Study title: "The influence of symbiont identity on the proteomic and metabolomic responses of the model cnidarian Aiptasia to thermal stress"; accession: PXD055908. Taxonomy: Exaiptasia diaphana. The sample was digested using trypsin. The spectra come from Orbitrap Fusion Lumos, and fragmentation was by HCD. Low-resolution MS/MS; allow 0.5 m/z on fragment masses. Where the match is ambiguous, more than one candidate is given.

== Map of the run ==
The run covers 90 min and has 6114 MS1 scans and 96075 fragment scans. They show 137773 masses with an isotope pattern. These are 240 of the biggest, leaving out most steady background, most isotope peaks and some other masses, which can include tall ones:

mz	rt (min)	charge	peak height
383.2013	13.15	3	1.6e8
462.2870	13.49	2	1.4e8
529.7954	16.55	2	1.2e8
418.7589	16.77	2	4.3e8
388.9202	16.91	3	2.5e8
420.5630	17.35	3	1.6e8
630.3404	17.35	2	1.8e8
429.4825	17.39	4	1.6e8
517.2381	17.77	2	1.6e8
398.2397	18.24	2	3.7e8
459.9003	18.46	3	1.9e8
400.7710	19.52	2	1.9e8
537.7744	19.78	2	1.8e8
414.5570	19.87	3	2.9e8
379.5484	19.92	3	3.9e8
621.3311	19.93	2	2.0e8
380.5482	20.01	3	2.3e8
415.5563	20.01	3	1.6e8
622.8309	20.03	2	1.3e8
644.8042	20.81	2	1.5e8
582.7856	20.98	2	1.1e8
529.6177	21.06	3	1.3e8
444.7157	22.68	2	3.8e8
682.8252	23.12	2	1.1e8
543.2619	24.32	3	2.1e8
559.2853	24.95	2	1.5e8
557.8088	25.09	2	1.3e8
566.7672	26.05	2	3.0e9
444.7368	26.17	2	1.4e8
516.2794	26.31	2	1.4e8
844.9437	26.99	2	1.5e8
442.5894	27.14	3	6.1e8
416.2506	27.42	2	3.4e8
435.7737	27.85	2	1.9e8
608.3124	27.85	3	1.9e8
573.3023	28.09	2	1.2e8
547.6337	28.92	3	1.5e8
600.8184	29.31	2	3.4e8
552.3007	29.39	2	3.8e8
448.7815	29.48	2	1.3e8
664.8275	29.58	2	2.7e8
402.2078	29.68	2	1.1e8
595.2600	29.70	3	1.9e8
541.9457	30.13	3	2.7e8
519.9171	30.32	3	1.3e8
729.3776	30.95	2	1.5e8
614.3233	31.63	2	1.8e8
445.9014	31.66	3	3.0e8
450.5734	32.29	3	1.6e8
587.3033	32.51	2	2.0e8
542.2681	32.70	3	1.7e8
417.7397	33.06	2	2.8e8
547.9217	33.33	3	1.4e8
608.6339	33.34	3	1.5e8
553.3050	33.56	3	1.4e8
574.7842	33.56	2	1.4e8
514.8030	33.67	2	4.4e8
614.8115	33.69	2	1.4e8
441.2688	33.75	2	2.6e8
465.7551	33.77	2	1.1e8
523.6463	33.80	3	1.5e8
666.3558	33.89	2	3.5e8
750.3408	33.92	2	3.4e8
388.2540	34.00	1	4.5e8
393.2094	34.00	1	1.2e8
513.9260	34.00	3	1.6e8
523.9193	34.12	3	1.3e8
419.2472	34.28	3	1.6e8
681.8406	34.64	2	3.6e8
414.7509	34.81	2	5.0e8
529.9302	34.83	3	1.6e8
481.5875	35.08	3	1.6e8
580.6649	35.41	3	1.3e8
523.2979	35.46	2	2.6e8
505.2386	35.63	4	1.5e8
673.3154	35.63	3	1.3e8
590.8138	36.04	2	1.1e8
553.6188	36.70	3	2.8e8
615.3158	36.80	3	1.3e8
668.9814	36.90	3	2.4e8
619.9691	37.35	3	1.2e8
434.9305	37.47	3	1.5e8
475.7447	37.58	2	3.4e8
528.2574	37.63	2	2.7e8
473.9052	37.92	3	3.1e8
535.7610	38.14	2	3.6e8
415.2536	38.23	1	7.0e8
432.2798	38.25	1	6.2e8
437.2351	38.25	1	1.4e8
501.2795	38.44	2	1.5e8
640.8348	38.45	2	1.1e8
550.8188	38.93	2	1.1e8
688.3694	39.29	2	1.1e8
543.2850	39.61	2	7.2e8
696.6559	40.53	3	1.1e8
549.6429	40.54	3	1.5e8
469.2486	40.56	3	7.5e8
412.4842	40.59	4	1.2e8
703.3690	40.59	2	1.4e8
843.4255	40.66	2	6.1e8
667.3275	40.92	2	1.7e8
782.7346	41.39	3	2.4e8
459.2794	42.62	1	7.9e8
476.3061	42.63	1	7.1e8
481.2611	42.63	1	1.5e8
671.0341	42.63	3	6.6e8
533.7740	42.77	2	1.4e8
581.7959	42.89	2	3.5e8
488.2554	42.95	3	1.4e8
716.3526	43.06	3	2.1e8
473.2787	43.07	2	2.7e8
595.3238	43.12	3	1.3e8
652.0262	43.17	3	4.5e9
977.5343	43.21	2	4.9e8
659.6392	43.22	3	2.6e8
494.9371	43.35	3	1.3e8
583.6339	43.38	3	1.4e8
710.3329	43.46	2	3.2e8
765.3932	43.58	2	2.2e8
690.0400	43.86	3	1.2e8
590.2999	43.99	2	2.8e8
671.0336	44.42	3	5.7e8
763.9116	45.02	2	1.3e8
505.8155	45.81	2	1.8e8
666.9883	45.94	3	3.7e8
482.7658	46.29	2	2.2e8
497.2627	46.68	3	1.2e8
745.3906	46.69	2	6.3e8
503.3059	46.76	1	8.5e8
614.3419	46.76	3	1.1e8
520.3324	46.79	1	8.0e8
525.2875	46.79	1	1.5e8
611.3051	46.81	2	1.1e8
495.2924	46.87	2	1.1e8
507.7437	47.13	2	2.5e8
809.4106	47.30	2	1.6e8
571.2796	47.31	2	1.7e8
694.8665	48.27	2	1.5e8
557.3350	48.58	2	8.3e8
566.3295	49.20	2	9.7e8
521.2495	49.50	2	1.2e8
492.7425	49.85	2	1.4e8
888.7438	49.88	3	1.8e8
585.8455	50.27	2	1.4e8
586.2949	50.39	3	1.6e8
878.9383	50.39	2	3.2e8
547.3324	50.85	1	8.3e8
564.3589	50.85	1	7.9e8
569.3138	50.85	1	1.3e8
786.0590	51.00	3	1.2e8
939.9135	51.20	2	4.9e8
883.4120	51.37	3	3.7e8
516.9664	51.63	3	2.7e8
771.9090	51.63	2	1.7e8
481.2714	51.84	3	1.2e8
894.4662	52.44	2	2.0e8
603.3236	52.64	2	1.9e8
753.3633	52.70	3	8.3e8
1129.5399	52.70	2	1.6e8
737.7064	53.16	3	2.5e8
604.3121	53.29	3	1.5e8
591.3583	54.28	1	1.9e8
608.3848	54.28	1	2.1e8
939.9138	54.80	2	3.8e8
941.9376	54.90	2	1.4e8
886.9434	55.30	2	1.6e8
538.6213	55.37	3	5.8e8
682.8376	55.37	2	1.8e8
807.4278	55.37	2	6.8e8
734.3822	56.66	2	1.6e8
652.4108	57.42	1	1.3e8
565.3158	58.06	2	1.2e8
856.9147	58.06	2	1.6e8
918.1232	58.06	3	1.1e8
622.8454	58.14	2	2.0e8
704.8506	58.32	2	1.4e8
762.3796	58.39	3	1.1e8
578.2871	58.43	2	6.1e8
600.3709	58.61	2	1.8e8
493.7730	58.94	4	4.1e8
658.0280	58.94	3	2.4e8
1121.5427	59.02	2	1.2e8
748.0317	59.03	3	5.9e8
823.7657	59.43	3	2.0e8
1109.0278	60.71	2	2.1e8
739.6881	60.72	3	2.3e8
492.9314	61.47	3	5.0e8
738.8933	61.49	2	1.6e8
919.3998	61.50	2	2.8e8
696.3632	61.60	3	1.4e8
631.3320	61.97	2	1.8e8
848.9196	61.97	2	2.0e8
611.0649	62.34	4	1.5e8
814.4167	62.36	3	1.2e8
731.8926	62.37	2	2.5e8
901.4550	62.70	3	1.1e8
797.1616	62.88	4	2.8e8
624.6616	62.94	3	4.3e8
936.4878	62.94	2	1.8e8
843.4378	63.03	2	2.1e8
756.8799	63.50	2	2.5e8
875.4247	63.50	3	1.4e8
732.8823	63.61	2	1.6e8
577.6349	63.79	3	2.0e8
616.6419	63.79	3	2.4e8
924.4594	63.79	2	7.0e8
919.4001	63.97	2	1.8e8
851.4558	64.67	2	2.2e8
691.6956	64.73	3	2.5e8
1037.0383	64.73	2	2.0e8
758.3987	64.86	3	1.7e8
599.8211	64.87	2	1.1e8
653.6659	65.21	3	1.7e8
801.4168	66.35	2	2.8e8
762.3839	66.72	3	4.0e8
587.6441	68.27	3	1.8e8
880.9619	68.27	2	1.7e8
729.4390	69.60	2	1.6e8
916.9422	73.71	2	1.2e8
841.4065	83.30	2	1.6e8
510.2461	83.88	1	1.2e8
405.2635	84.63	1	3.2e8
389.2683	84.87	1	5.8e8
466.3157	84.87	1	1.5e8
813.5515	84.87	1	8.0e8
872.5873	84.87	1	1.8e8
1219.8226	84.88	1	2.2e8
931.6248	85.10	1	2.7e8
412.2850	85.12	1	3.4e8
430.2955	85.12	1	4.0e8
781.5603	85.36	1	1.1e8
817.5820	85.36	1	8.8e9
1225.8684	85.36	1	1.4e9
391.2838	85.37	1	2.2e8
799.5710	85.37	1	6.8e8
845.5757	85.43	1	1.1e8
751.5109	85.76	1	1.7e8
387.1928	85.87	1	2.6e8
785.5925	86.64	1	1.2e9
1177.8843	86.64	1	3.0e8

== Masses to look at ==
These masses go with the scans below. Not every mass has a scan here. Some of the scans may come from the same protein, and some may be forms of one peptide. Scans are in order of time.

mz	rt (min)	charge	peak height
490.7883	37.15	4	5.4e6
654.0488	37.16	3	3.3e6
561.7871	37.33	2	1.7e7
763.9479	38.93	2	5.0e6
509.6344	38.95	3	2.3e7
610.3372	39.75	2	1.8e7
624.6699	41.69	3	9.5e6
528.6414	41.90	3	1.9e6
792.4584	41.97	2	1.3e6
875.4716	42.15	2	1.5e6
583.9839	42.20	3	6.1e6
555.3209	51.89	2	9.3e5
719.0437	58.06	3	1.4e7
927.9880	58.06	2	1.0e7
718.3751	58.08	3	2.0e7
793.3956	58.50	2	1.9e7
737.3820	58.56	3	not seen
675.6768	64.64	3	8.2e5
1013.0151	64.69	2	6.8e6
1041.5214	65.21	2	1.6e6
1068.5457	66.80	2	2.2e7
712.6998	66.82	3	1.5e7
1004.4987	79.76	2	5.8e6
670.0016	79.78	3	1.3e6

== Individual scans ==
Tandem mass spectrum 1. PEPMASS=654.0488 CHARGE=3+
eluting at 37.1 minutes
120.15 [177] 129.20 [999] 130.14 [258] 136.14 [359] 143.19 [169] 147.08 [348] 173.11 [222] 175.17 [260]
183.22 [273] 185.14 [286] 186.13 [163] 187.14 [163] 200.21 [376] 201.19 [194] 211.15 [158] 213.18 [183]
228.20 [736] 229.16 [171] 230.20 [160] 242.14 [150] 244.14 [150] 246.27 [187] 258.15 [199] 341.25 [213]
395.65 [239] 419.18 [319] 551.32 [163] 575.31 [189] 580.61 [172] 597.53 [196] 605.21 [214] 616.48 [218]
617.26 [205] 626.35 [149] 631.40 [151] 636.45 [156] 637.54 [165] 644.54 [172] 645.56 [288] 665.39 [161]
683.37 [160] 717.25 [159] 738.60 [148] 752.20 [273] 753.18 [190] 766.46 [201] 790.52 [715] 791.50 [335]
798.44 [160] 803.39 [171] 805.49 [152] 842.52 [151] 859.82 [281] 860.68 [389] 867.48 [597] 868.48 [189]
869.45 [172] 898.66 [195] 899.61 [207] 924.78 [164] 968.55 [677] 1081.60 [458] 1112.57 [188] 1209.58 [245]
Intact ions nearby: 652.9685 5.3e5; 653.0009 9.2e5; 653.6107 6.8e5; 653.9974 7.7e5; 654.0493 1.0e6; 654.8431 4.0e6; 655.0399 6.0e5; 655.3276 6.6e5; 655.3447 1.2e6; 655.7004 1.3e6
Interpretation: IKDVNQLHLNAGQAIVVK, firm
Annotation: {"y1+": 147.08, "y2+": 246.27, "y3++": 173.11, "y9+": 899.61, "y11++": 575.31, "y17+++": 616.48, "b2+": 242.14, "b14++": 752.20, "y1-H2O+": 129.20, "y2-H2O+": 228.20, "b17-H2O++": 898.66}

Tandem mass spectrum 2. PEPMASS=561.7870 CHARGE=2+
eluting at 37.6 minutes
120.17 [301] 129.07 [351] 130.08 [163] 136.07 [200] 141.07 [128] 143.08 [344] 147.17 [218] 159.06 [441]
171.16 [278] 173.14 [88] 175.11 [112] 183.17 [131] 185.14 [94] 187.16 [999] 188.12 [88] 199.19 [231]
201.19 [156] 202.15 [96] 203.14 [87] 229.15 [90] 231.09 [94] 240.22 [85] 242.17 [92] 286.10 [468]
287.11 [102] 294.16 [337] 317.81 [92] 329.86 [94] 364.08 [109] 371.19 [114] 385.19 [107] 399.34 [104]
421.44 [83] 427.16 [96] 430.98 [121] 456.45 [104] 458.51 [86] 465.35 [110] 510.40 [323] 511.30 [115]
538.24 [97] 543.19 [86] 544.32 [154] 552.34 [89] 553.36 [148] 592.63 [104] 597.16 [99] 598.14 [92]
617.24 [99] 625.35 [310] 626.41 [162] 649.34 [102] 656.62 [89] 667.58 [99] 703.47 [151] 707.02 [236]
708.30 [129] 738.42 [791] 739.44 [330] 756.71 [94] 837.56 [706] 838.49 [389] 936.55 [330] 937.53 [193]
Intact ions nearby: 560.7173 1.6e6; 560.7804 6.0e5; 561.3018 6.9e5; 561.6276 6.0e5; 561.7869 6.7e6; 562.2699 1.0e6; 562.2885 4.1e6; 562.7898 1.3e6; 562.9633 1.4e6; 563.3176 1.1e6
Interpretation: GEVVLDSEFK, firm
Annotation: {"y1+": 147.17, "y2+": 294.16, "y4+": 510.40, "y5+": 625.35, "y6+": 738.42, "y7+": 837.56, "y8+": 936.55, "b2+": 187.16, "b3+": 286.10, "b4+": 385.19, "y1-H2O+": 129.07, "a2+": 159.06, "immonium F": 120.17, "y4+ M+1": 511.30, "y5+ M+1": 626.41, "y6+ M+1": 739.44, "y7+ M+1": 838.49, "y8+ M+1": 937.53}

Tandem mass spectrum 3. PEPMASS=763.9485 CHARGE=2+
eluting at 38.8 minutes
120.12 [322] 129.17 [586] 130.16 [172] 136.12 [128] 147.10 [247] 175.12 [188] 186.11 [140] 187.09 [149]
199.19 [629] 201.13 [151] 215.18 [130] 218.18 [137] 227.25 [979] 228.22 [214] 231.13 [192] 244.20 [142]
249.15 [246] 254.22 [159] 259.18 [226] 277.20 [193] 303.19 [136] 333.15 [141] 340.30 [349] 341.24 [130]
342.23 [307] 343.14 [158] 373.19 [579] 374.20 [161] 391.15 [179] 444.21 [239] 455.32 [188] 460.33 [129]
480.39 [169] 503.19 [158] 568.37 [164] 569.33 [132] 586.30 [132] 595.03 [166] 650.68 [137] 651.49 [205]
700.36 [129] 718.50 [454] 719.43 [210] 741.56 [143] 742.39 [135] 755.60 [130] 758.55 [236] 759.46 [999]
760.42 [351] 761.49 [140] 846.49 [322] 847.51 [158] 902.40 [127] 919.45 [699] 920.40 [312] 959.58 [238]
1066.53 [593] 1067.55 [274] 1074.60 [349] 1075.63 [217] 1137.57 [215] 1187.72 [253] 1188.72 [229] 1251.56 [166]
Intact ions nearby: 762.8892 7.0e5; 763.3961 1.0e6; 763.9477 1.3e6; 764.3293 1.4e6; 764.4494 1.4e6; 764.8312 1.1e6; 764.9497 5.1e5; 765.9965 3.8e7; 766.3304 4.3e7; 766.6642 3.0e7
Interpretation: LLILDLKGNSNQAK, firm
Annotation: {"y1+": 147.10, "y2+": 218.18, "y4+": 460.33, "y7+": 718.50, "y8+": 846.49, "y9+": 959.58, "y9++": 480.39, "y10+": 1074.60, "y11+": 1187.72, "b2+": 227.25, "b3+": 340.30, "b5+": 568.37, "y1-H2O+": 129.17, "y2-NH3+": 201.13, "y7-H2O+": 700.36, "a2+": 199.19, "y7+ M+1": 719.43, "y8+ M+1": 847.51, "y10+ M+1": 1075.63, "y11+ M+1": 1188.72}

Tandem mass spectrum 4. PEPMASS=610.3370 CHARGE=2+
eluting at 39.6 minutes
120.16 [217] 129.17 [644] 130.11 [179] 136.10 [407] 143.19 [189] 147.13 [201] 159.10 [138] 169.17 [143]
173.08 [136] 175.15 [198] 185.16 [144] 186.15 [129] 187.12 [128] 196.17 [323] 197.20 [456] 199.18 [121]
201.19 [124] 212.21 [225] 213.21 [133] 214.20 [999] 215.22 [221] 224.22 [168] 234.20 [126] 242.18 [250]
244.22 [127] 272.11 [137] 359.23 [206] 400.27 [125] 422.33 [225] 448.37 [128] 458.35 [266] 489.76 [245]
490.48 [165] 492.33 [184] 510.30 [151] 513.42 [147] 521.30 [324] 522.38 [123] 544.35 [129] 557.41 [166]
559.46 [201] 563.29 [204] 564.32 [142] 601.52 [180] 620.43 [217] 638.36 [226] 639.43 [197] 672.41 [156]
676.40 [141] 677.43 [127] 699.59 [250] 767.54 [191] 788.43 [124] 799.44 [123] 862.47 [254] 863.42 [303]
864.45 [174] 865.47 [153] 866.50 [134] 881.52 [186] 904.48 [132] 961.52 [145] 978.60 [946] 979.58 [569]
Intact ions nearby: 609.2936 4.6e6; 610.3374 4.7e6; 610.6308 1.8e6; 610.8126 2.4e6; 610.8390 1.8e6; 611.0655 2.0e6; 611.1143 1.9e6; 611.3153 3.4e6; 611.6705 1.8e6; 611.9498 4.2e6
Interpretation: QIPNFVVSTSK, firm
Annotation: {"y1+": 147.13, "y2+": 234.20, "y4+": 422.33, "y5+": 521.30, "y6+": 620.43, "y7+": 767.54, "y8+": 881.52, "y9+": 978.60, "b2+": 242.18, "b6+": 699.59, "y1-H2O+": 129.17, "y9-NH3+": 961.52, "b2-H2O+": 224.22, "a2+": 214.20, "precursor-H2O++": 601.52, "immonium F": 120.16, "y5+ M+1": 522.38, "y9+ M+1": 979.58}

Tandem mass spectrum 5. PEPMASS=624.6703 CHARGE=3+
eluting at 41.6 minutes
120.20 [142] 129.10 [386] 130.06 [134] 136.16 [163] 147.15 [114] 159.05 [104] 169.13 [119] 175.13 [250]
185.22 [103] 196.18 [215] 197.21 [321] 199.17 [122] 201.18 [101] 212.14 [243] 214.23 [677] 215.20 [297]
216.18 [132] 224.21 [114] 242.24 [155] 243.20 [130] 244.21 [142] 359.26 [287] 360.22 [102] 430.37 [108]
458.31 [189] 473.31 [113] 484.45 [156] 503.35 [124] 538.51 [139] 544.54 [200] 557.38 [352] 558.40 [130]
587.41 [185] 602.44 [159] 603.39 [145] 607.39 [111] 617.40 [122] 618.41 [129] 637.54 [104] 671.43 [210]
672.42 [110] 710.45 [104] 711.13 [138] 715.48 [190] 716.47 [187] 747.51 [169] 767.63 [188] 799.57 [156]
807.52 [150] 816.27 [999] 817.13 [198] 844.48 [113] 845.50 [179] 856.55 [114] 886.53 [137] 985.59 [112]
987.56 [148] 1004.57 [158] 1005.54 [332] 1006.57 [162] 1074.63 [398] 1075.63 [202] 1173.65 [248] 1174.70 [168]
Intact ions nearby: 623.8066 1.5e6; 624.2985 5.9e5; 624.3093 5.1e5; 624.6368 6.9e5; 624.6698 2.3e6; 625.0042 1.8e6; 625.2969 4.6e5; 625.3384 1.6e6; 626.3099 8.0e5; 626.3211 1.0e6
Against scan 4, this peptide measures about 652.33 Da heavier. The peaks in common include scan 4's b2+. Shifted by that mass: scan 4's y1+ to 799.57 (y7+ here), y2+ to 886.53 (y8+ here), y4+ to 1074.63 (y10+ here), y5+ to 1173.65 (y11+ here).
Interpretation: QIPNFVVSTSKNPVADR, firm
Annotation: {"y1+": 175.13, "y5+": 557.38, "y6+": 671.43, "y7+": 799.57, "y8+": 886.53, "y9+": 987.56, "y10+": 1074.63, "y10+++": 359.26, "y11+": 1173.65, "y11++": 587.41, "y13++": 710.45, "y14++": 767.63, "y15++": 816.27, "b2+": 242.24, "b2-H2O+": 224.21, "b14-H2O++": 747.51, "a2+": 214.23, "immonium F": 120.20, "y5+ M+1": 558.40, "y6+ M+1": 672.42, "y10+ M+1": 1075.63, "y11+ M+1": 1174.70}

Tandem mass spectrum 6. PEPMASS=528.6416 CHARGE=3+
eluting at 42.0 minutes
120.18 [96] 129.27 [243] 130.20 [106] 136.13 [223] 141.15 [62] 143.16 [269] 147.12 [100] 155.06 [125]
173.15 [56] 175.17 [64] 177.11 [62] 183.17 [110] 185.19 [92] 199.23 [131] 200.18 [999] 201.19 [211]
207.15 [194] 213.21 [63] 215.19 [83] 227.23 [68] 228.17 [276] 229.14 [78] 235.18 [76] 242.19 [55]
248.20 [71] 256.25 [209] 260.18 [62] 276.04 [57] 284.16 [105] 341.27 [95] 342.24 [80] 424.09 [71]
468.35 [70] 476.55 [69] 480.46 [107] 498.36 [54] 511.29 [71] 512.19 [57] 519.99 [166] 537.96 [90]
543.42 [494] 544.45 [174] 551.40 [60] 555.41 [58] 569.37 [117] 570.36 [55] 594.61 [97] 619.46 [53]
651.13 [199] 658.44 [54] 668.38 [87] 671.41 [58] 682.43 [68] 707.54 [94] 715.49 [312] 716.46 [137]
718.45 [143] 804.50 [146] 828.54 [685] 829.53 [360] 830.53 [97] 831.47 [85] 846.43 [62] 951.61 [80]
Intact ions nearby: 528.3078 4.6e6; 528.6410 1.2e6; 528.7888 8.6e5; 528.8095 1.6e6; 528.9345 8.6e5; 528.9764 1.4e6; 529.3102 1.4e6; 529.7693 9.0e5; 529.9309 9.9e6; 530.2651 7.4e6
Relative to scan 3, the neutral mass is about 57.02 Da heavier. Recurring here: that scan's y1+, y7+, y8+ and y9++. Moved by the same mass: that scan's b2+ to 284.16.
Interpretation: [Carbamidomethyl]-LLILDLKGNSNQAK, good
Annotation: {"y1+": 147.12, "y7+": 718.45, "y8+": 846.43, "y9++": 480.46, "y10++": 537.96, "y11++": 594.61, "y12++": 651.13, "y13++": 707.54, "b2+": 284.16, "y2-H2O+": 200.18, "a1+": 143.16, "a2+": 256.25}

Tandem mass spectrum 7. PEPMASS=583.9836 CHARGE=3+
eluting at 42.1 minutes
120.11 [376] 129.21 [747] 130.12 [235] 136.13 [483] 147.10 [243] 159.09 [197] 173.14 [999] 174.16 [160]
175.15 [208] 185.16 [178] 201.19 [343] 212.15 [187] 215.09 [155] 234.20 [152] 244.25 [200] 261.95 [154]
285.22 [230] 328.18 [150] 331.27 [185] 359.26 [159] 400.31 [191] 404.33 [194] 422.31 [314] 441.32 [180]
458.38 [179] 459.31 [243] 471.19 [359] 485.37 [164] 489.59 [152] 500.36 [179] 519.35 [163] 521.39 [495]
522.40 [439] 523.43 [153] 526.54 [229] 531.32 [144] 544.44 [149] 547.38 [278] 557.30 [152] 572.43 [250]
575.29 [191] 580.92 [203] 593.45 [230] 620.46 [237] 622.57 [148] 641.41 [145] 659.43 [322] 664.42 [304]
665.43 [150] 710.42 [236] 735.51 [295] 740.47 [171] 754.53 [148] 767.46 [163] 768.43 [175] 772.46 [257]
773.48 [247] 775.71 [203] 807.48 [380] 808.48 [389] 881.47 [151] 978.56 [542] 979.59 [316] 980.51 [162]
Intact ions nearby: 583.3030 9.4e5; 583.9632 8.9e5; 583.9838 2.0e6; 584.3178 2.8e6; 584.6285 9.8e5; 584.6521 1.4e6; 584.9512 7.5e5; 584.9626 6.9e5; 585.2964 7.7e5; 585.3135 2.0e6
Against scan 4, this peptide measures about 530.27 Da heavier. Shared peaks include scan 4's y1+, y2+, y4+, y5+, y6+, y7+, y8+ and y9+. Shifted by that mass: scan 4's b2+ to 772.46 (b7+ here).
Interpretation: SLSDKQIPNFVVSTSK, firm
Annotation: {"y1+": 147.10, "y2+": 234.20, "y4+": 422.31, "y5+": 521.39, "y6+": 620.46, "y7+": 767.46, "y8+": 881.47, "y8++": 441.32, "y9+": 978.56, "y14++": 775.71, "b2+": 201.19, "b5+": 531.32, "b6+": 659.43, "b7+": 772.46, "y1-H2O+": 129.21, "b6-H2O+": 641.41, "a2+": 173.14, "immonium F": 120.11, "y9+ M+1": 979.59}

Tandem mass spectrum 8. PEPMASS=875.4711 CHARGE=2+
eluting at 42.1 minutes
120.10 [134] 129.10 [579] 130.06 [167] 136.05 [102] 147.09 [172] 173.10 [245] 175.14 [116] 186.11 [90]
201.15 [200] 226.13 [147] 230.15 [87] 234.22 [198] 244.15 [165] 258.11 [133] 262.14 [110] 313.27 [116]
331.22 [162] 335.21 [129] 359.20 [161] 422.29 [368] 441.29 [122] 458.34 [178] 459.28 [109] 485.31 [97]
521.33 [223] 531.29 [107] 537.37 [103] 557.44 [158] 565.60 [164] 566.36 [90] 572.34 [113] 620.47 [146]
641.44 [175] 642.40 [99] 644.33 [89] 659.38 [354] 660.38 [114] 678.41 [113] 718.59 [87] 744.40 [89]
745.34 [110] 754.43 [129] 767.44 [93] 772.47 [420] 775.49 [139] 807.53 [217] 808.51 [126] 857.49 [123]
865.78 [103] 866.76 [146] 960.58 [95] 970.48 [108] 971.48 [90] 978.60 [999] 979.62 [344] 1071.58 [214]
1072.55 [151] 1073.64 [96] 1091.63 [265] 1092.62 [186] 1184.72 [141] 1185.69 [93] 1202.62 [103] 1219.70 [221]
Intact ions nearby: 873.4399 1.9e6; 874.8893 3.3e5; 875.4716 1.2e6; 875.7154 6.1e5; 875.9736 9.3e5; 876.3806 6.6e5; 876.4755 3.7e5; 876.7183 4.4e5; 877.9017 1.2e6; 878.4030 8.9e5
Same neutral mass as scan 7, in a different charge state and at about the same time. Recurring here: scan 7's y2+, y4+, y5+, y6+, y7+, y8++, y9+ and y14++.
Interpretation: SLSDKQIPNFVVSTSK, firm
Annotation: {"y1+": 147.09, "y2+": 234.22, "y3+": 335.21, "y4+": 422.29, "y5+": 521.33, "y6+": 620.47, "y7+": 767.44, "y8++": 441.29, "y9+": 978.60, "y10+": 1091.63, "y11+": 1219.70, "y14++": 775.49, "b2+": 201.15, "b5+": 531.29, "b6+": 659.38, "b7+": 772.47, "y1-H2O+": 129.10, "y9-H2O+": 960.58, "b6-H2O+": 641.44, "b7-H2O+": 754.43, "a2+": 173.10, "a7+": 744.40, "precursor-H2O++": 866.76, "immonium F": 120.10, "b6+ M+1": 660.38, "y9+ M+1": 979.62, "y10+ M+1": 1092.62}

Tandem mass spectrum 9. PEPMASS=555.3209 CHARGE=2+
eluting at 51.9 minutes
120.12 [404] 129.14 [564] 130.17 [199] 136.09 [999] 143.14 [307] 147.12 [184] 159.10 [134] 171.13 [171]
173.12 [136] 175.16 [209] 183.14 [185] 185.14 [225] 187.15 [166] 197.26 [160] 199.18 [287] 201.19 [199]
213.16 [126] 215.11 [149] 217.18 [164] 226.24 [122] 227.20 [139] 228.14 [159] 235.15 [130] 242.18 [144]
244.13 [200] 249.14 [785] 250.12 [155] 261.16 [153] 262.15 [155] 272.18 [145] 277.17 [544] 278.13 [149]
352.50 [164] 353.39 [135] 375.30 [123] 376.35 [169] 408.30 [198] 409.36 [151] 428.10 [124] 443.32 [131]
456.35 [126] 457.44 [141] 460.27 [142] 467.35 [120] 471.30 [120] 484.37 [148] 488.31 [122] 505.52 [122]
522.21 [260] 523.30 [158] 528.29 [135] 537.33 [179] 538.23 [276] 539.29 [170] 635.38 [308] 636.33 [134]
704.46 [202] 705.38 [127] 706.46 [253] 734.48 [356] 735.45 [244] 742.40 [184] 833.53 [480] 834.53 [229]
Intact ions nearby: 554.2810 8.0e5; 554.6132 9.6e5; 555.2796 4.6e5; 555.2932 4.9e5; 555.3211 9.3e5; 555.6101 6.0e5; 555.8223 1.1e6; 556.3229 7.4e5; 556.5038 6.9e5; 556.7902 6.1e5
Interpretation: YLVVINFNK, firm
Annotation: {"y1+": 147.12, "y2+": 261.16, "y3+": 408.30, "y4+": 522.21, "y5+": 635.38, "y6+": 734.48, "y7+": 833.53, "b2+": 277.17, "b3+": 376.35, "y1-H2O+": 129.14, "y2-NH3+": 244.13, "a2+": 249.14, "immonium F": 120.12, "y5+ M+1": 636.33, "y7+ M+1": 834.53}

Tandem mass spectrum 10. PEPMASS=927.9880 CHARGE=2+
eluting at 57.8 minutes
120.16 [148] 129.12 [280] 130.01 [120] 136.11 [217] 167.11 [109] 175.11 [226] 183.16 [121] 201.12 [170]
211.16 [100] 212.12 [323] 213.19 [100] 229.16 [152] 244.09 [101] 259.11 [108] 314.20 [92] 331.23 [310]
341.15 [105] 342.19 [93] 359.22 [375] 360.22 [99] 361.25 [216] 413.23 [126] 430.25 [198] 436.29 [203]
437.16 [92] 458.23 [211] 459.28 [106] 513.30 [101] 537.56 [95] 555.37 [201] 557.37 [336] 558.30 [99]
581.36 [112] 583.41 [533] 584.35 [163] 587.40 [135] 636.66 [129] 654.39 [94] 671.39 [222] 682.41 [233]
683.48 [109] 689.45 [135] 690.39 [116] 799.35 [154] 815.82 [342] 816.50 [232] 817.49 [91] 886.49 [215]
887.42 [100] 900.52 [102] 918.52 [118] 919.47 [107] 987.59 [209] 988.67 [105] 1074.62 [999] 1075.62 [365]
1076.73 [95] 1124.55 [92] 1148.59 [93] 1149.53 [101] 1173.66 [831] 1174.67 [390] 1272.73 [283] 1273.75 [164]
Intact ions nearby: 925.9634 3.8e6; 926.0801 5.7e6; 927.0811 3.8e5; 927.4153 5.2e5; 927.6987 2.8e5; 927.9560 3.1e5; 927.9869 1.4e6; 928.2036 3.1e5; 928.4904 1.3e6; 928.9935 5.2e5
Relative to scan 5, this peptide measures about 17.03 Da lighter. Recurring here: that scan's y6+, y7+, y8+, y9+, y10+, y11+, y11++ and y15++.
Interpretation: [Gln->pyro-Glu]-QIPNFVVSTSKNPVADR, firm
Annotation: {"y1+": 175.11, "y3+": 361.25, "y5+": 557.37, "y6+": 671.39, "y7+": 799.35, "y8+": 886.49, "y9+": 987.59, "y10+": 1074.62, "y11+": 1173.66, "y11++": 587.40, "y12+": 1272.73, "y15++": 815.82, "b4+": 436.29, "b5+": 583.41, "b6+": 682.41, "a5+": 555.37, "a6+ or y6-NH3+": 654.39, "immonium F": 120.16, "y5+ M+1": 558.30, "b5+ M+1": 584.35, "b6+ M+1": 683.48, "y8+ M+1": 887.42, "y9+ M+1": 988.67, "y10+ M+1": 1075.62, "y11+ M+1": 1174.67, "y12+ M+1": 1273.75}

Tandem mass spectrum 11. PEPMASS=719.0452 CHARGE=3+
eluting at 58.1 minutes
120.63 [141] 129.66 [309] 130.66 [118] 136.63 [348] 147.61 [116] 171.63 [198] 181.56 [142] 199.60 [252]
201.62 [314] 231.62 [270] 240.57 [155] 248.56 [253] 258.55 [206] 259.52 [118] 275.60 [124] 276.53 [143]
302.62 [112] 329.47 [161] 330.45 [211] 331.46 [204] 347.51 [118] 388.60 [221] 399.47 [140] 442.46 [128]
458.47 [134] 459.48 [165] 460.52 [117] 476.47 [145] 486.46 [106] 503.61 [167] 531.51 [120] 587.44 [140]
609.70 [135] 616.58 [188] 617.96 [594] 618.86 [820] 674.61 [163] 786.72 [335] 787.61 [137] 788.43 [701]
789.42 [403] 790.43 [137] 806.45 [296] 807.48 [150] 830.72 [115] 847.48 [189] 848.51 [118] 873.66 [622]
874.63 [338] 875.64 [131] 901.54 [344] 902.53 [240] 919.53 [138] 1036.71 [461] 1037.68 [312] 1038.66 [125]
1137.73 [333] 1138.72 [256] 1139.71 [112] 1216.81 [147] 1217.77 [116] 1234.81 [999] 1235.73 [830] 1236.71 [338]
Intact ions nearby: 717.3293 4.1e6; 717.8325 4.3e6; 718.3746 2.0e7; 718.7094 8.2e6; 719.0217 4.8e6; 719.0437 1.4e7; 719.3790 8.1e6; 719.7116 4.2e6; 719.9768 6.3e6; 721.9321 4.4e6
Interpretation: QFAEQSDIPTYSGLLDLKK with an M+2 precursor, firm
Annotation: {"y5+": 616.58, "y7+": 786.72, "y8+": 873.66, "y9+": 1036.71, "y10+": 1137.73, "y11+": 1234.81, "y11++": 617.96, "y12++": 674.61, "b4+": 476.47, "b7+": 806.45, "b8+": 919.53, "y11-H2O+": 1216.81, "y15-H2O++": 830.72, "b5-NH3+": 587.44, "b7-H2O+": 788.43, "b8-H2O+": 901.54, "y7+ M+1": 787.61, "b7-H2O+ M+1": 789.42, "b7+ M+1": 807.48, "y8+ M+1": 874.63, "y9+ M+1": 1037.68, "y10+ M+1": 1138.72, "y11-H2O+ M+1": 1217.77, "y11+ M+1": 1235.73}

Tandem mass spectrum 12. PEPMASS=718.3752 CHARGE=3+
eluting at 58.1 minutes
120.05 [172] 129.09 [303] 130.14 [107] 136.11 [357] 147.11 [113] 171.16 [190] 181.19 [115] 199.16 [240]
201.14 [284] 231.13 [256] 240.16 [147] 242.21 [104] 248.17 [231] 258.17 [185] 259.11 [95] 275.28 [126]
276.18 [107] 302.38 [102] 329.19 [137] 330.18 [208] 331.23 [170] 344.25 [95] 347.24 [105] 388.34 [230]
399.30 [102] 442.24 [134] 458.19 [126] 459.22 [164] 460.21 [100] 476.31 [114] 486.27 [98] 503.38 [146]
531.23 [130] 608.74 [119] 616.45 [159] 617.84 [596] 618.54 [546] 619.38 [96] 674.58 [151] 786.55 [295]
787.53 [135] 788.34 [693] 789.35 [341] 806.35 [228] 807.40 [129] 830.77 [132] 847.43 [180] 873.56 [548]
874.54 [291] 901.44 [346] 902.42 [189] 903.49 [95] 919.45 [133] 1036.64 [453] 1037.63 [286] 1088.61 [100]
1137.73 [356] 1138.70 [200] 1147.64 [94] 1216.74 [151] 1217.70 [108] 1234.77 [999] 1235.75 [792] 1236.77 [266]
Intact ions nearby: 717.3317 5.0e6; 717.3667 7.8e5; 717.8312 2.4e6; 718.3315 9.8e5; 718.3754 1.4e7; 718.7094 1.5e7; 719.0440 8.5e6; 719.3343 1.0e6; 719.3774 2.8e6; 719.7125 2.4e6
Interpretation: QFAEQSDIPTYSGLLDLKK, firm
Annotation: {"y1+": 147.11, "y2+": 275.28, "y3+": 388.34, "y4+": 503.38, "y5+": 616.45, "y7+": 786.55, "y8+": 873.56, "y9+": 1036.64, "y10+": 1137.73, "y11+": 1234.77, "y11++": 617.84, "y12++": 674.58, "b3+": 347.24, "b4+": 476.31, "b7+": 806.35, "b8+": 919.45, "y1-H2O+": 129.09, "y11-H2O+": 1216.74, "b3-H2O+": 329.19, "b3-NH3+": 330.18, "b4-H2O+": 458.19, "b4-NH3+": 459.22, "b7-H2O+": 788.34, "b8-H2O+": 901.44, "a2+": 248.17, "b2-H2O+ or y2-NH3+": 258.17, "immonium F": 120.05, "immonium Y": 136.11, "y7+ M+1": 787.53, "b7-H2O+ M+1": 789.35, "b7+ M+1": 807.40, "y8+ M+1": 874.54, "y9+ M+1": 1037.63, "y10+ M+1": 1138.70, "y11-H2O+ M+1": 1217.70, "y11+ M+1": 1235.75}

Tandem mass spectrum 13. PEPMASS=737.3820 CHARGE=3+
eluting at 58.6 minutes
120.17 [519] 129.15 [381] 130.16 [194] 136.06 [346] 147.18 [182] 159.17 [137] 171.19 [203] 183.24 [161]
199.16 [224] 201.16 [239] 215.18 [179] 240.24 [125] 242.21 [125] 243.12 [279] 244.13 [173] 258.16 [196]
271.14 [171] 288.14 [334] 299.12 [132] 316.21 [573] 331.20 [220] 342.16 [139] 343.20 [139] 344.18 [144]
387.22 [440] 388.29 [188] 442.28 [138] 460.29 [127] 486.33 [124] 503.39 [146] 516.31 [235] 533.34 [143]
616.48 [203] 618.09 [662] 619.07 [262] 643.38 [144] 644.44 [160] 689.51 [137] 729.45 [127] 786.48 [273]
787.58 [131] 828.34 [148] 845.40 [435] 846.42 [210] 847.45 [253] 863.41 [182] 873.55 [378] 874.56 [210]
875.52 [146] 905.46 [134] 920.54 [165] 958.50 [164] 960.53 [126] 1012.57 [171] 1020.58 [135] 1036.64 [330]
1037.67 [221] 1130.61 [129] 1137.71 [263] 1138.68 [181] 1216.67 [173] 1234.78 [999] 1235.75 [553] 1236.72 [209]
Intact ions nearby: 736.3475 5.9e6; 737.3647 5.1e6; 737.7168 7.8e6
Relative to scan 12, the neutral mass is about 57.02 Da heavier. Recurring here: scan 12's y4+, y5+, y7+, y8+, y9+, y10+, y11+ and y11++. Shifted by that mass: that scan's b4+ to 533.34, b7+ to 863.41.
Interpretation: [Carbamidomethyl]-QFAEQSDIPTYSGLLDLKK, fair
Annotation: {"y1+": 147.18, "y3+": 388.29, "y4+": 503.39, "y5+": 616.48, "y6+": 729.45, "y7+": 786.48, "y8+": 873.55, "y9+": 1036.64, "y10+": 1137.71, "y11+": 1234.78, "y11++": 618.09, "b4+": 533.34, "b7+": 863.41, "y1-H2O+": 129.15, "y4-NH3+": 486.33, "b2-NH3+": 316.21, "b3-NH3+": 387.22, "b5-H2O+": 643.38, "b8-H2O+": 958.50, "b7-H2O+ or b15-H2O++": 845.40, "immonium F": 120.17, "immonium Y": 136.06, "y7+ M+1": 787.58, "y8+ M+1": 874.56, "y9+ M+1": 1037.67, "y10+ M+1": 1138.68, "y11+ M+1": 1235.75}

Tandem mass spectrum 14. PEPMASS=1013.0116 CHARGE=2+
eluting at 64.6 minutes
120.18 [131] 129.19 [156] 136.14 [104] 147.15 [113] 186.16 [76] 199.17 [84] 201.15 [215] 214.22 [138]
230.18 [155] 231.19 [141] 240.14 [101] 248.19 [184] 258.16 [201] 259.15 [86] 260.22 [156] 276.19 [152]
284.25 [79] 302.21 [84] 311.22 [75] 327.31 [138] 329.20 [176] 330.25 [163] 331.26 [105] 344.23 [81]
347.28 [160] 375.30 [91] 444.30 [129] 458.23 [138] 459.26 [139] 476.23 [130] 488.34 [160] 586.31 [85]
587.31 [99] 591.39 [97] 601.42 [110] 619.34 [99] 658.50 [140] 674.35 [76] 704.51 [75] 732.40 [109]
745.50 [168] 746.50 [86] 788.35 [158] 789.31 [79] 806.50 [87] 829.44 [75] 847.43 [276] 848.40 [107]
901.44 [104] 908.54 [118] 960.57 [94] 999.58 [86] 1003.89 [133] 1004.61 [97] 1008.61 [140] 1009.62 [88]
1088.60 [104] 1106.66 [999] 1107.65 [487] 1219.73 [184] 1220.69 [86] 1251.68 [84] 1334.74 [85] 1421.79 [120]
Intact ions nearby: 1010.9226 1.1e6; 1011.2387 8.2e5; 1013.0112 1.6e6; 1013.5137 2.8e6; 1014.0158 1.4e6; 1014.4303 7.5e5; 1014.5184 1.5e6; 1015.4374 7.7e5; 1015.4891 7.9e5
Compared with scan 12, this peptide measures about 128.10 Da lighter. The peaks in common include scan 12's b3+, b4+, b7+ and y1+. Moved by the same mass: that scan's y3+ to 260.22 (y2+ here), y4+ to 375.30 (y3+ here), y5+ to 488.34 (y4+ here), y7+ to 658.50 (y6+ here), y8+ to 745.50 (y7+ here).
Interpretation: QFAEQSDIPTYSGLLDLK, firm
Annotation: {"y1+": 147.15, "y2+": 260.22, "y3+": 375.30, "y4+": 488.34, "y5+": 601.42, "y6+": 658.50, "y7+": 745.50, "y8+": 908.54, "y9+": 1009.62, "y10+": 1106.66, "y11+": 1219.73, "y12+": 1334.74, "y13+": 1421.79, "b2+": 276.19, "b3+": 347.28, "b4+": 476.23, "b7+": 806.50, "y1-H2O+": 129.19, "y10-H2O+": 1088.60, "b2-H2O+": 258.16, "b3-H2O+": 329.20, "b4-H2O+": 458.23, "b4-NH3+": 459.26, "b5-H2O+": 586.31, "b5-NH3+": 587.31, "b6-NH3+": 674.35, "b7-H2O+": 788.35, "b8-H2O+": 901.44, "b9-NH3+": 999.58, "a2+": 248.19, "immonium F": 120.18, "immonium Y": 136.14, "y7+ M+1": 746.50, "y10+ M+1": 1107.65, "y11+ M+1": 1220.69}

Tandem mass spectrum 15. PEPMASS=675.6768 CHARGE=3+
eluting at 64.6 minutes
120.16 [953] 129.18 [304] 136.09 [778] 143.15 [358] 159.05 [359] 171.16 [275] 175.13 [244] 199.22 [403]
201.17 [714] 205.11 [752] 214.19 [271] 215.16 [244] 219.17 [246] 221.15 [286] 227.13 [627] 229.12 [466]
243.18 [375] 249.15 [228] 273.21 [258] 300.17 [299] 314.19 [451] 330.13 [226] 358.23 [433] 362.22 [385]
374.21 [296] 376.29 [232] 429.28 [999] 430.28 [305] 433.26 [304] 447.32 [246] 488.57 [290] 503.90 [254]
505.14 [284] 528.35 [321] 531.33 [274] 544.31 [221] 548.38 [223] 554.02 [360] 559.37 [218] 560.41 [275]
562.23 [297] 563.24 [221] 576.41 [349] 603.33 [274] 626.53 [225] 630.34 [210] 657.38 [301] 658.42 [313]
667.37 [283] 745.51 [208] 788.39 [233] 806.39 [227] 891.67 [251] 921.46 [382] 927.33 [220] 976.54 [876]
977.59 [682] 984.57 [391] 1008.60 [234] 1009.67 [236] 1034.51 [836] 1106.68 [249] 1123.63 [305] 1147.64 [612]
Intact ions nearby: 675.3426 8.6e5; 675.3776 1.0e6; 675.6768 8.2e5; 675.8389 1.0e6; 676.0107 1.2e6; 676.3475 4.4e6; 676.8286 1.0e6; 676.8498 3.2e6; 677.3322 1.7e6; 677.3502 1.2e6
The same neutral mass as scan 14, at another charge and at about the same time. The peaks in common include scan 14's b7+, y6+, y7+, y9+ and y10+.
Interpretation: QFAEQSDIPTYSGLLDLK, good
Annotation: {"y6+": 658.42, "y7+": 745.51, "y9+": 1009.67, "y9++": 505.14, "y10+": 1106.68, "y10++": 554.02, "b7+": 806.39, "b10++": 559.37, "y1-H2O+": 129.18, "b7-H2O+": 788.39, "b3-NH3+ or y6++": 330.13, "immonium F": 120.16, "immonium Y": 136.09}

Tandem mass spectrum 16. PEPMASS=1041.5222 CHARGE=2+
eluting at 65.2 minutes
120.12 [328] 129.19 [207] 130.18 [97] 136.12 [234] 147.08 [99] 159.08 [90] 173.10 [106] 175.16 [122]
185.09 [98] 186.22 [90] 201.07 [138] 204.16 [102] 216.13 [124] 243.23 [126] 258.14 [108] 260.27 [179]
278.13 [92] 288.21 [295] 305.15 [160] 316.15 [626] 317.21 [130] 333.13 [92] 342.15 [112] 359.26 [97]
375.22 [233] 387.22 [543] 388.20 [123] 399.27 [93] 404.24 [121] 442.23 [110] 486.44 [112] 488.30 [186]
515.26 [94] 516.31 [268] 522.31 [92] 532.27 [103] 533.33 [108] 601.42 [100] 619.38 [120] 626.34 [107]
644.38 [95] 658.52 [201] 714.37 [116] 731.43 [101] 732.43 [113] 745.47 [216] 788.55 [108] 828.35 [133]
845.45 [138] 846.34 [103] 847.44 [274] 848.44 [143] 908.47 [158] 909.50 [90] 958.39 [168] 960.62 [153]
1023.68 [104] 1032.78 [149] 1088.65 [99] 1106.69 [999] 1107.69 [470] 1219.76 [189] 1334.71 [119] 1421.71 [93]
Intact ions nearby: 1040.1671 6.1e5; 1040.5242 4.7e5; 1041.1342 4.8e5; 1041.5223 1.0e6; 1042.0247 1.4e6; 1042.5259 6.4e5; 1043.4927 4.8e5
Relative to scan 14, the neutral mass is about 57.02 Da heavier. Recurring here: that scan's y5+, y6+, y7+, y8+, y10+, y11+, y12+ and y13+. Shifted by that mass: that scan's b2+ to 333.13, b3+ to 404.24, b4+ to 533.33.
Interpretation: [Carbamidomethyl]-QFAEQSDIPTYSGLLDLK, tentative
Annotation: {"y1+": 147.08, "y2+": 260.27, "y3+": 375.22, "y4+": 488.30, "y5+": 601.42, "y6+": 658.52, "y7+": 745.47, "y8+": 908.47, "y10+": 1106.69, "y11+": 1219.76, "y12+": 1334.71, "y13+": 1421.71, "b2+": 333.13, "b3+": 404.24, "b4+": 533.33, "y1-H2O+": 129.19, "y2-NH3+": 243.23, "y10-H2O+": 1088.65, "b2-NH3+": 316.15, "b3-NH3+": 387.22, "b4-H2O+": 515.26, "b4-NH3+": 516.31, "b5-NH3+": 644.38, "b6-NH3+": 731.43, "b7-H2O+": 845.45, "b8-H2O+": 958.39, "a2+": 305.15, "precursor-H2O++": 1032.78, "immonium F": 120.12, "immonium Y": 136.12, "b3-NH3+ M+1": 388.20, "y8+ M+1": 909.50, "y10+ M+1": 1107.69}

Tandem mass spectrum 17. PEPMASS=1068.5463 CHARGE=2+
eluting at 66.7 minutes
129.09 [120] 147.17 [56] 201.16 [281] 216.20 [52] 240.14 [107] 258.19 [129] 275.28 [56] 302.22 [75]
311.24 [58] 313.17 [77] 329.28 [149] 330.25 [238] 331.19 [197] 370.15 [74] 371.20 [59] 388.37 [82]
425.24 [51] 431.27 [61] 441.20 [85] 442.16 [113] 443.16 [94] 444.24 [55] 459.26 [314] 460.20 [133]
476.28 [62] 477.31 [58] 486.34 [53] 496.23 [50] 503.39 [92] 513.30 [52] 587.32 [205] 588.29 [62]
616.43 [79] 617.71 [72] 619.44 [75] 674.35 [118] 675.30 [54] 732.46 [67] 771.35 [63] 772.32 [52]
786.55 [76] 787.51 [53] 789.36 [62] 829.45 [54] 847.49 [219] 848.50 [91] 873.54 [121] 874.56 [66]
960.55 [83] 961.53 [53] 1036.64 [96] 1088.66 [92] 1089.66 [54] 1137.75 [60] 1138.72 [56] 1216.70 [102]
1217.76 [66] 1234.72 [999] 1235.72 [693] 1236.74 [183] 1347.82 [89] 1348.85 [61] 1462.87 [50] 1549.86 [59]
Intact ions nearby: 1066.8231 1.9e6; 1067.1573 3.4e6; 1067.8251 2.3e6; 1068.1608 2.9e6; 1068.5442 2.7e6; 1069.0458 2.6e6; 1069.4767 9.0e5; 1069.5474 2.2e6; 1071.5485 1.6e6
Relative to scan 12, the neutral mass is about 17.03 Da lighter. Shared peaks include that scan's y3+, y4+, y5+, y7+, y8+, y9+, y10+ and y11+. Moved by the same mass: scan 12's b3+ to 330.25, b4+ to 459.26, b7+ to 789.36.
Interpretation: [Gln->pyro-Glu]-QFAEQSDIPTYSGLLDLKK, firm
Annotation: {"y1+": 147.17, "y2+": 275.28, "y3+": 388.37, "y4+": 503.39, "y5+": 616.43, "y7+": 786.55, "y8+": 873.54, "y9+": 1036.64, "y10+": 1137.75, "y11+": 1234.72, "y12+": 1347.82, "y13+": 1462.87, "y14+": 1549.86, "b3+": 330.25, "b4+": 459.26, "b5+": 587.32, "b6+": 674.35, "b7+": 789.36, "y1-H2O+": 129.09, "y2-NH3+": 258.19, "y4-NH3+": 486.34, "y11-H2O+": 1216.70, "b3-NH3+": 313.17, "b4-H2O+": 441.20, "b4-NH3+": 442.16, "b7-H2O+": 771.35, "a3+": 302.22, "a4+": 431.27, "b4+ M+1": 460.20, "b5+ M+1": 588.29, "b6+ M+1": 675.30, "y11+ M+1": 1235.72, "y12+ M+1": 1348.85}

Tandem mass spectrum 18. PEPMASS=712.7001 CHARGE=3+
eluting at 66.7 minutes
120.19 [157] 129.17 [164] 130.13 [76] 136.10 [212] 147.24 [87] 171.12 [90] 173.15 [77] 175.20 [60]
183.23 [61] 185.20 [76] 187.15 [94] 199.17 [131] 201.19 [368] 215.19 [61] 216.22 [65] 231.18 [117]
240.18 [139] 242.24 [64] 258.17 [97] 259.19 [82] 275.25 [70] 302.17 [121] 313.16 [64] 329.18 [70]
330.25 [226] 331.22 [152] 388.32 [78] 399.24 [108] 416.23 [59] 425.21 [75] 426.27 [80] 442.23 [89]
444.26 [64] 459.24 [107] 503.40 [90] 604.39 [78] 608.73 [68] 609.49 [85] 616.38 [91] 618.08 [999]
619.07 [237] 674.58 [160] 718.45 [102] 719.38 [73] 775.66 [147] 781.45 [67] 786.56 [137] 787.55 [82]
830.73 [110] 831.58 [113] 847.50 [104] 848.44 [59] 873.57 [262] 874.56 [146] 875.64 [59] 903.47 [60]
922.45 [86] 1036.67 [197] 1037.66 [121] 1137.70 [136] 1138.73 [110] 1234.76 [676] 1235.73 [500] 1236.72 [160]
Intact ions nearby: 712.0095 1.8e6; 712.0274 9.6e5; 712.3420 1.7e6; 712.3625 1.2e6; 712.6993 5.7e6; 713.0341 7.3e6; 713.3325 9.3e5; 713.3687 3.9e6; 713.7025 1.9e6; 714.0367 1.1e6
The same neutral mass as scan 17, in a different charge state and at about the same time. The peaks in common include scan 17's y3+, y4+, y5+, y7+, y8+, y9+, y10+ and y11+.
Interpretation: [Gln->pyro-Glu]-QFAEQSDIPTYSGLLDLKK, firm
Annotation: {"y1+": 147.24, "y2+": 275.25, "y3+": 388.32, "y4+": 503.40, "y5+": 616.38, "y7+": 786.56, "y8+": 873.57, "y9+": 1036.67, "y10+": 1137.70, "y11+": 1234.76, "y11++": 618.08, "y12++": 674.58, "y14++": 775.66, "b3+": 330.25, "b4+": 459.24, "y1-H2O+": 129.17, "y15-H2O++": 830.73, "b2-NH3+": 242.24, "b3-NH3+": 313.16, "b4-NH3+": 442.23, "b17-H2O++": 922.45, "a2+": 231.18, "a3+": 302.17, "immonium F": 120.19, "immonium Y": 136.10, "y7+ M+1": 787.55, "y8+ M+1": 874.56, "y9+ M+1": 1037.66, "y10+ M+1": 1138.73, "y11+ M+1": 1235.73}

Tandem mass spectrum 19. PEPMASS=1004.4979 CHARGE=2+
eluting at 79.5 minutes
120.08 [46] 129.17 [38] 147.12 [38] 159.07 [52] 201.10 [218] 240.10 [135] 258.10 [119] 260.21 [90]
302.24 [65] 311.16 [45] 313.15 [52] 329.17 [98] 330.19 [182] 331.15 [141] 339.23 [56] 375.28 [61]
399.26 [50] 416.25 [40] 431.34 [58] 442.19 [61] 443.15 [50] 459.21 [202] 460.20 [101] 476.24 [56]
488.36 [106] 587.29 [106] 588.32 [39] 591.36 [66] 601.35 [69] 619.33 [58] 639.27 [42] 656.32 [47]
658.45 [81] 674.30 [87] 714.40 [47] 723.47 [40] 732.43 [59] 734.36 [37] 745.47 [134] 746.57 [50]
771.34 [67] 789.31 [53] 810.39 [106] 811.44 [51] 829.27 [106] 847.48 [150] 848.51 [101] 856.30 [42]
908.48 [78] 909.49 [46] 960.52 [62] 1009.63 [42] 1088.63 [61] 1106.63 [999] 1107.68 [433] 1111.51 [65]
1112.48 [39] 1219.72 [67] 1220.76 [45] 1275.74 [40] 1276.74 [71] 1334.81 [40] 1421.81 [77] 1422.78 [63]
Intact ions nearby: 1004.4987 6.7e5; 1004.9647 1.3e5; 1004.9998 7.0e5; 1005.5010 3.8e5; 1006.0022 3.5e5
Against scan 15, this peptide measures about 17.03 Da lighter. The peaks in common include that scan's y6+, y7+, y9+ and y10+. Shifted by that mass: that scan's b7+ to 789.31.
Interpretation: [Gln->pyro-Glu]-QFAEQSDIPTYSGLLDLK, firm
Annotation: {"y1+": 147.12, "y2+": 260.21, "y3+": 375.28, "y4+": 488.36, "y5+": 601.35, "y6+": 658.45, "y7+": 745.47, "y8+": 908.48, "y9+": 1009.63, "y10+": 1106.63, "y11+": 1219.72, "y12+": 1334.81, "y13+": 1421.81, "b3+": 330.19, "b4+": 459.21, "b5+": 587.29, "b6+": 674.30, "b7+": 789.31, "y1-H2O+": 129.17, "y10-H2O+": 1088.63, "b3-NH3+": 313.15, "b4-NH3+": 442.19, "b6-H2O+": 656.32, "b7-H2O+": 771.34, "a3+": 302.24, "a4+": 431.34, "immonium F": 120.08, "b5+ M+1": 588.32, "y7+ M+1": 746.57, "y8+ M+1": 909.49, "y10+ M+1": 1107.68, "y11+ M+1": 1220.76, "y13+ M+1": 1422.78}

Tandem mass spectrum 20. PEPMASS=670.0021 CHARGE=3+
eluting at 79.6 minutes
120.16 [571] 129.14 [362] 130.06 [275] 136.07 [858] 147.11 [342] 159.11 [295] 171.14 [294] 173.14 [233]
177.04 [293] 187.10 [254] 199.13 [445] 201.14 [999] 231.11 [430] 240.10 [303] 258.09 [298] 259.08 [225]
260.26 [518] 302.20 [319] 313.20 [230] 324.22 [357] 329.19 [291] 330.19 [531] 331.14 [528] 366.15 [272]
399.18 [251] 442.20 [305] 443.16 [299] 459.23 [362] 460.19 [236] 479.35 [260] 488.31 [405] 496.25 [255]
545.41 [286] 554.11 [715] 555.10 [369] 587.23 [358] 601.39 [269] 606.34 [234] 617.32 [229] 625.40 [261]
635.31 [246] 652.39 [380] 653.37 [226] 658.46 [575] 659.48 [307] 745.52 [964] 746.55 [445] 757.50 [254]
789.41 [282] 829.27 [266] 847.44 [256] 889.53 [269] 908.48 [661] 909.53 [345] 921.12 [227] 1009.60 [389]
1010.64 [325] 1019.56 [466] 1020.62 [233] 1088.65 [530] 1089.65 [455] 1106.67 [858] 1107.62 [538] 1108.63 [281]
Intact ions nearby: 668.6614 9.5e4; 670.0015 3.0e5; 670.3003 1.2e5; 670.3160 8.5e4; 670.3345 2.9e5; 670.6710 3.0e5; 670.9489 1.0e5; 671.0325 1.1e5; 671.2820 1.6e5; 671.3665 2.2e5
The same neutral mass as scan 19, at another charge and at about the same time. Recurring here: that scan's y2+, y4+, y5+, y6+, y7+, y8+, y9+ and y10+.
Interpretation: [Gln->pyro-Glu]-QFAEQSDIPTYSGLLDLK, firm
Annotation: {"y1+": 147.11, "y2+": 260.26, "y4+": 488.31, "y5+": 601.39, "y6+": 658.46, "y7+": 745.52, "y8+": 908.48, "y9+": 1009.60, "y10+": 1106.67, "y10++": 554.11, "b3+": 330.19, "b4+": 459.23, "b5+": 587.23, "b7+": 789.41, "y1-H2O+": 129.14, "b3-NH3+": 313.20, "b4-NH3+": 442.20, "a2+": 231.11, "a3+": 302.20, "immonium F": 120.16, "immonium Y": 136.07, "y6+ M+1": 659.48, "y7+ M+1": 746.55, "y8+ M+1": 909.53, "y10+ M+1": 1107.62}

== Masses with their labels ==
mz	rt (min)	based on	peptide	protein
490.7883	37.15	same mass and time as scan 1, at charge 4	IKDVNQLHLNAGQAIVVK	Glycosyl hydrolase family 13 catalytic domain-containing protein (A0A913XXK1)
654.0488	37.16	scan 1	IKDVNQLHLNAGQAIVVK	Glycosyl hydrolase family 13 catalytic domain-containing protein (A0A913XXK1)
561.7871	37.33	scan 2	GEVVLDSEFK	Glycosyl hydrolase family 13 catalytic domain-containing protein (A0A913XXK1)
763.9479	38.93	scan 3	LLILDLKGNSNQAK	Glycosyl hydrolase family 13 catalytic domain-containing protein (A0A913XXK1)
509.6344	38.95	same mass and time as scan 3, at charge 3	LLILDLKGNSNQAK	Glycosyl hydrolase family 13 catalytic domain-containing protein (A0A913XXK1)
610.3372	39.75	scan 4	QIPNFVVSTSK	Glycosyl hydrolase family 13 catalytic domain-containing protein (A0A913XXK1)
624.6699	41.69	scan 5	QIPNFVVSTSKNPVADR	Glycosyl hydrolase family 13 catalytic domain-containing protein (A0A913XXK1)
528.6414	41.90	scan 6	[Carbamidomethyl]-LLILDLKGNSNQAK	Glycosyl hydrolase family 13 catalytic domain-containing protein (A0A913XXK1)
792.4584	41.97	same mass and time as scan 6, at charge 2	[Carbamidomethyl]-LLILDLKGNSNQAK	Glycosyl hydrolase family 13 catalytic domain-containing protein (A0A913XXK1)
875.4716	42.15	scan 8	SLSDKQIPNFVVSTSK	Glycosyl hydrolase family 13 catalytic domain-containing protein (A0A913XXK1)
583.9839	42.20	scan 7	SLSDKQIPNFVVSTSK	Glycosyl hydrolase family 13 catalytic domain-containing protein (A0A913XXK1)
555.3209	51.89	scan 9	YLVVINFNK	Glycosyl hydrolase family 13 catalytic domain-containing protein (A0A913XXK1)
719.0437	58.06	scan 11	QFAEQSDIPTYSGLLDLKK with an M+2 precursor	Glycosyl hydrolase family 13 catalytic domain-containing protein (A0A913XXK1)
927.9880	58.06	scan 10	[Gln->pyro-Glu]-QIPNFVVSTSKNPVADR	Glycosyl hydrolase family 13 catalytic domain-containing protein (A0A913XXK1)
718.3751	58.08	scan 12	QFAEQSDIPTYSGLLDLKK	Glycosyl hydrolase family 13 catalytic domain-containing protein (A0A913XXK1)
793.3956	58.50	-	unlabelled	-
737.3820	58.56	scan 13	[Carbamidomethyl]-QFAEQSDIPTYSGLLDLKK (uncertain)	Glycosyl hydrolase family 13 catalytic domain-containing protein (A0A913XXK1), if the peptide is right
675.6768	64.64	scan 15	QFAEQSDIPTYSGLLDLK	Glycosyl hydrolase family 13 catalytic domain-containing protein (A0A913XXK1)
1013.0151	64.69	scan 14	QFAEQSDIPTYSGLLDLK	Glycosyl hydrolase family 13 catalytic domain-containing protein (A0A913XXK1)
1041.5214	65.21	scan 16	[Carbamidomethyl]-QFAEQSDIPTYSGLLDLK (uncertain)	Glycosyl hydrolase family 13 catalytic domain-containing protein (A0A913XXK1), if the peptide is right
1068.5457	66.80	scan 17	[Gln->pyro-Glu]-QFAEQSDIPTYSGLLDLKK	Glycosyl hydrolase family 13 catalytic domain-containing protein (A0A913XXK1)
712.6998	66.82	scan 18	[Gln->pyro-Glu]-QFAEQSDIPTYSGLLDLKK	Glycosyl hydrolase family 13 catalytic domain-containing protein (A0A913XXK1)
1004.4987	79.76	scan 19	[Gln->pyro-Glu]-QFAEQSDIPTYSGLLDLK	Glycosyl hydrolase family 13 catalytic domain-containing protein (A0A913XXK1)
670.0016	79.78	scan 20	[Gln->pyro-Glu]-QFAEQSDIPTYSGLLDLK	Glycosyl hydrolase family 13 catalytic domain-containing protein (A0A913XXK1)

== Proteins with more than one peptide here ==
- Scans 1, 2, 3, 4, 5, 6, 7, 8, 9, 10, 11, 12, 14, 15, 17, 18, 19 and 20: 9 peptides of Glycosyl hydrolase family 13 catalytic domain-containing protein (A0A913XXK1). These scans cover residues 317-349, 367-388, 476-484, 498-507 and 512-529 of its 539 residues. Scans 13 and 16 may belong here too.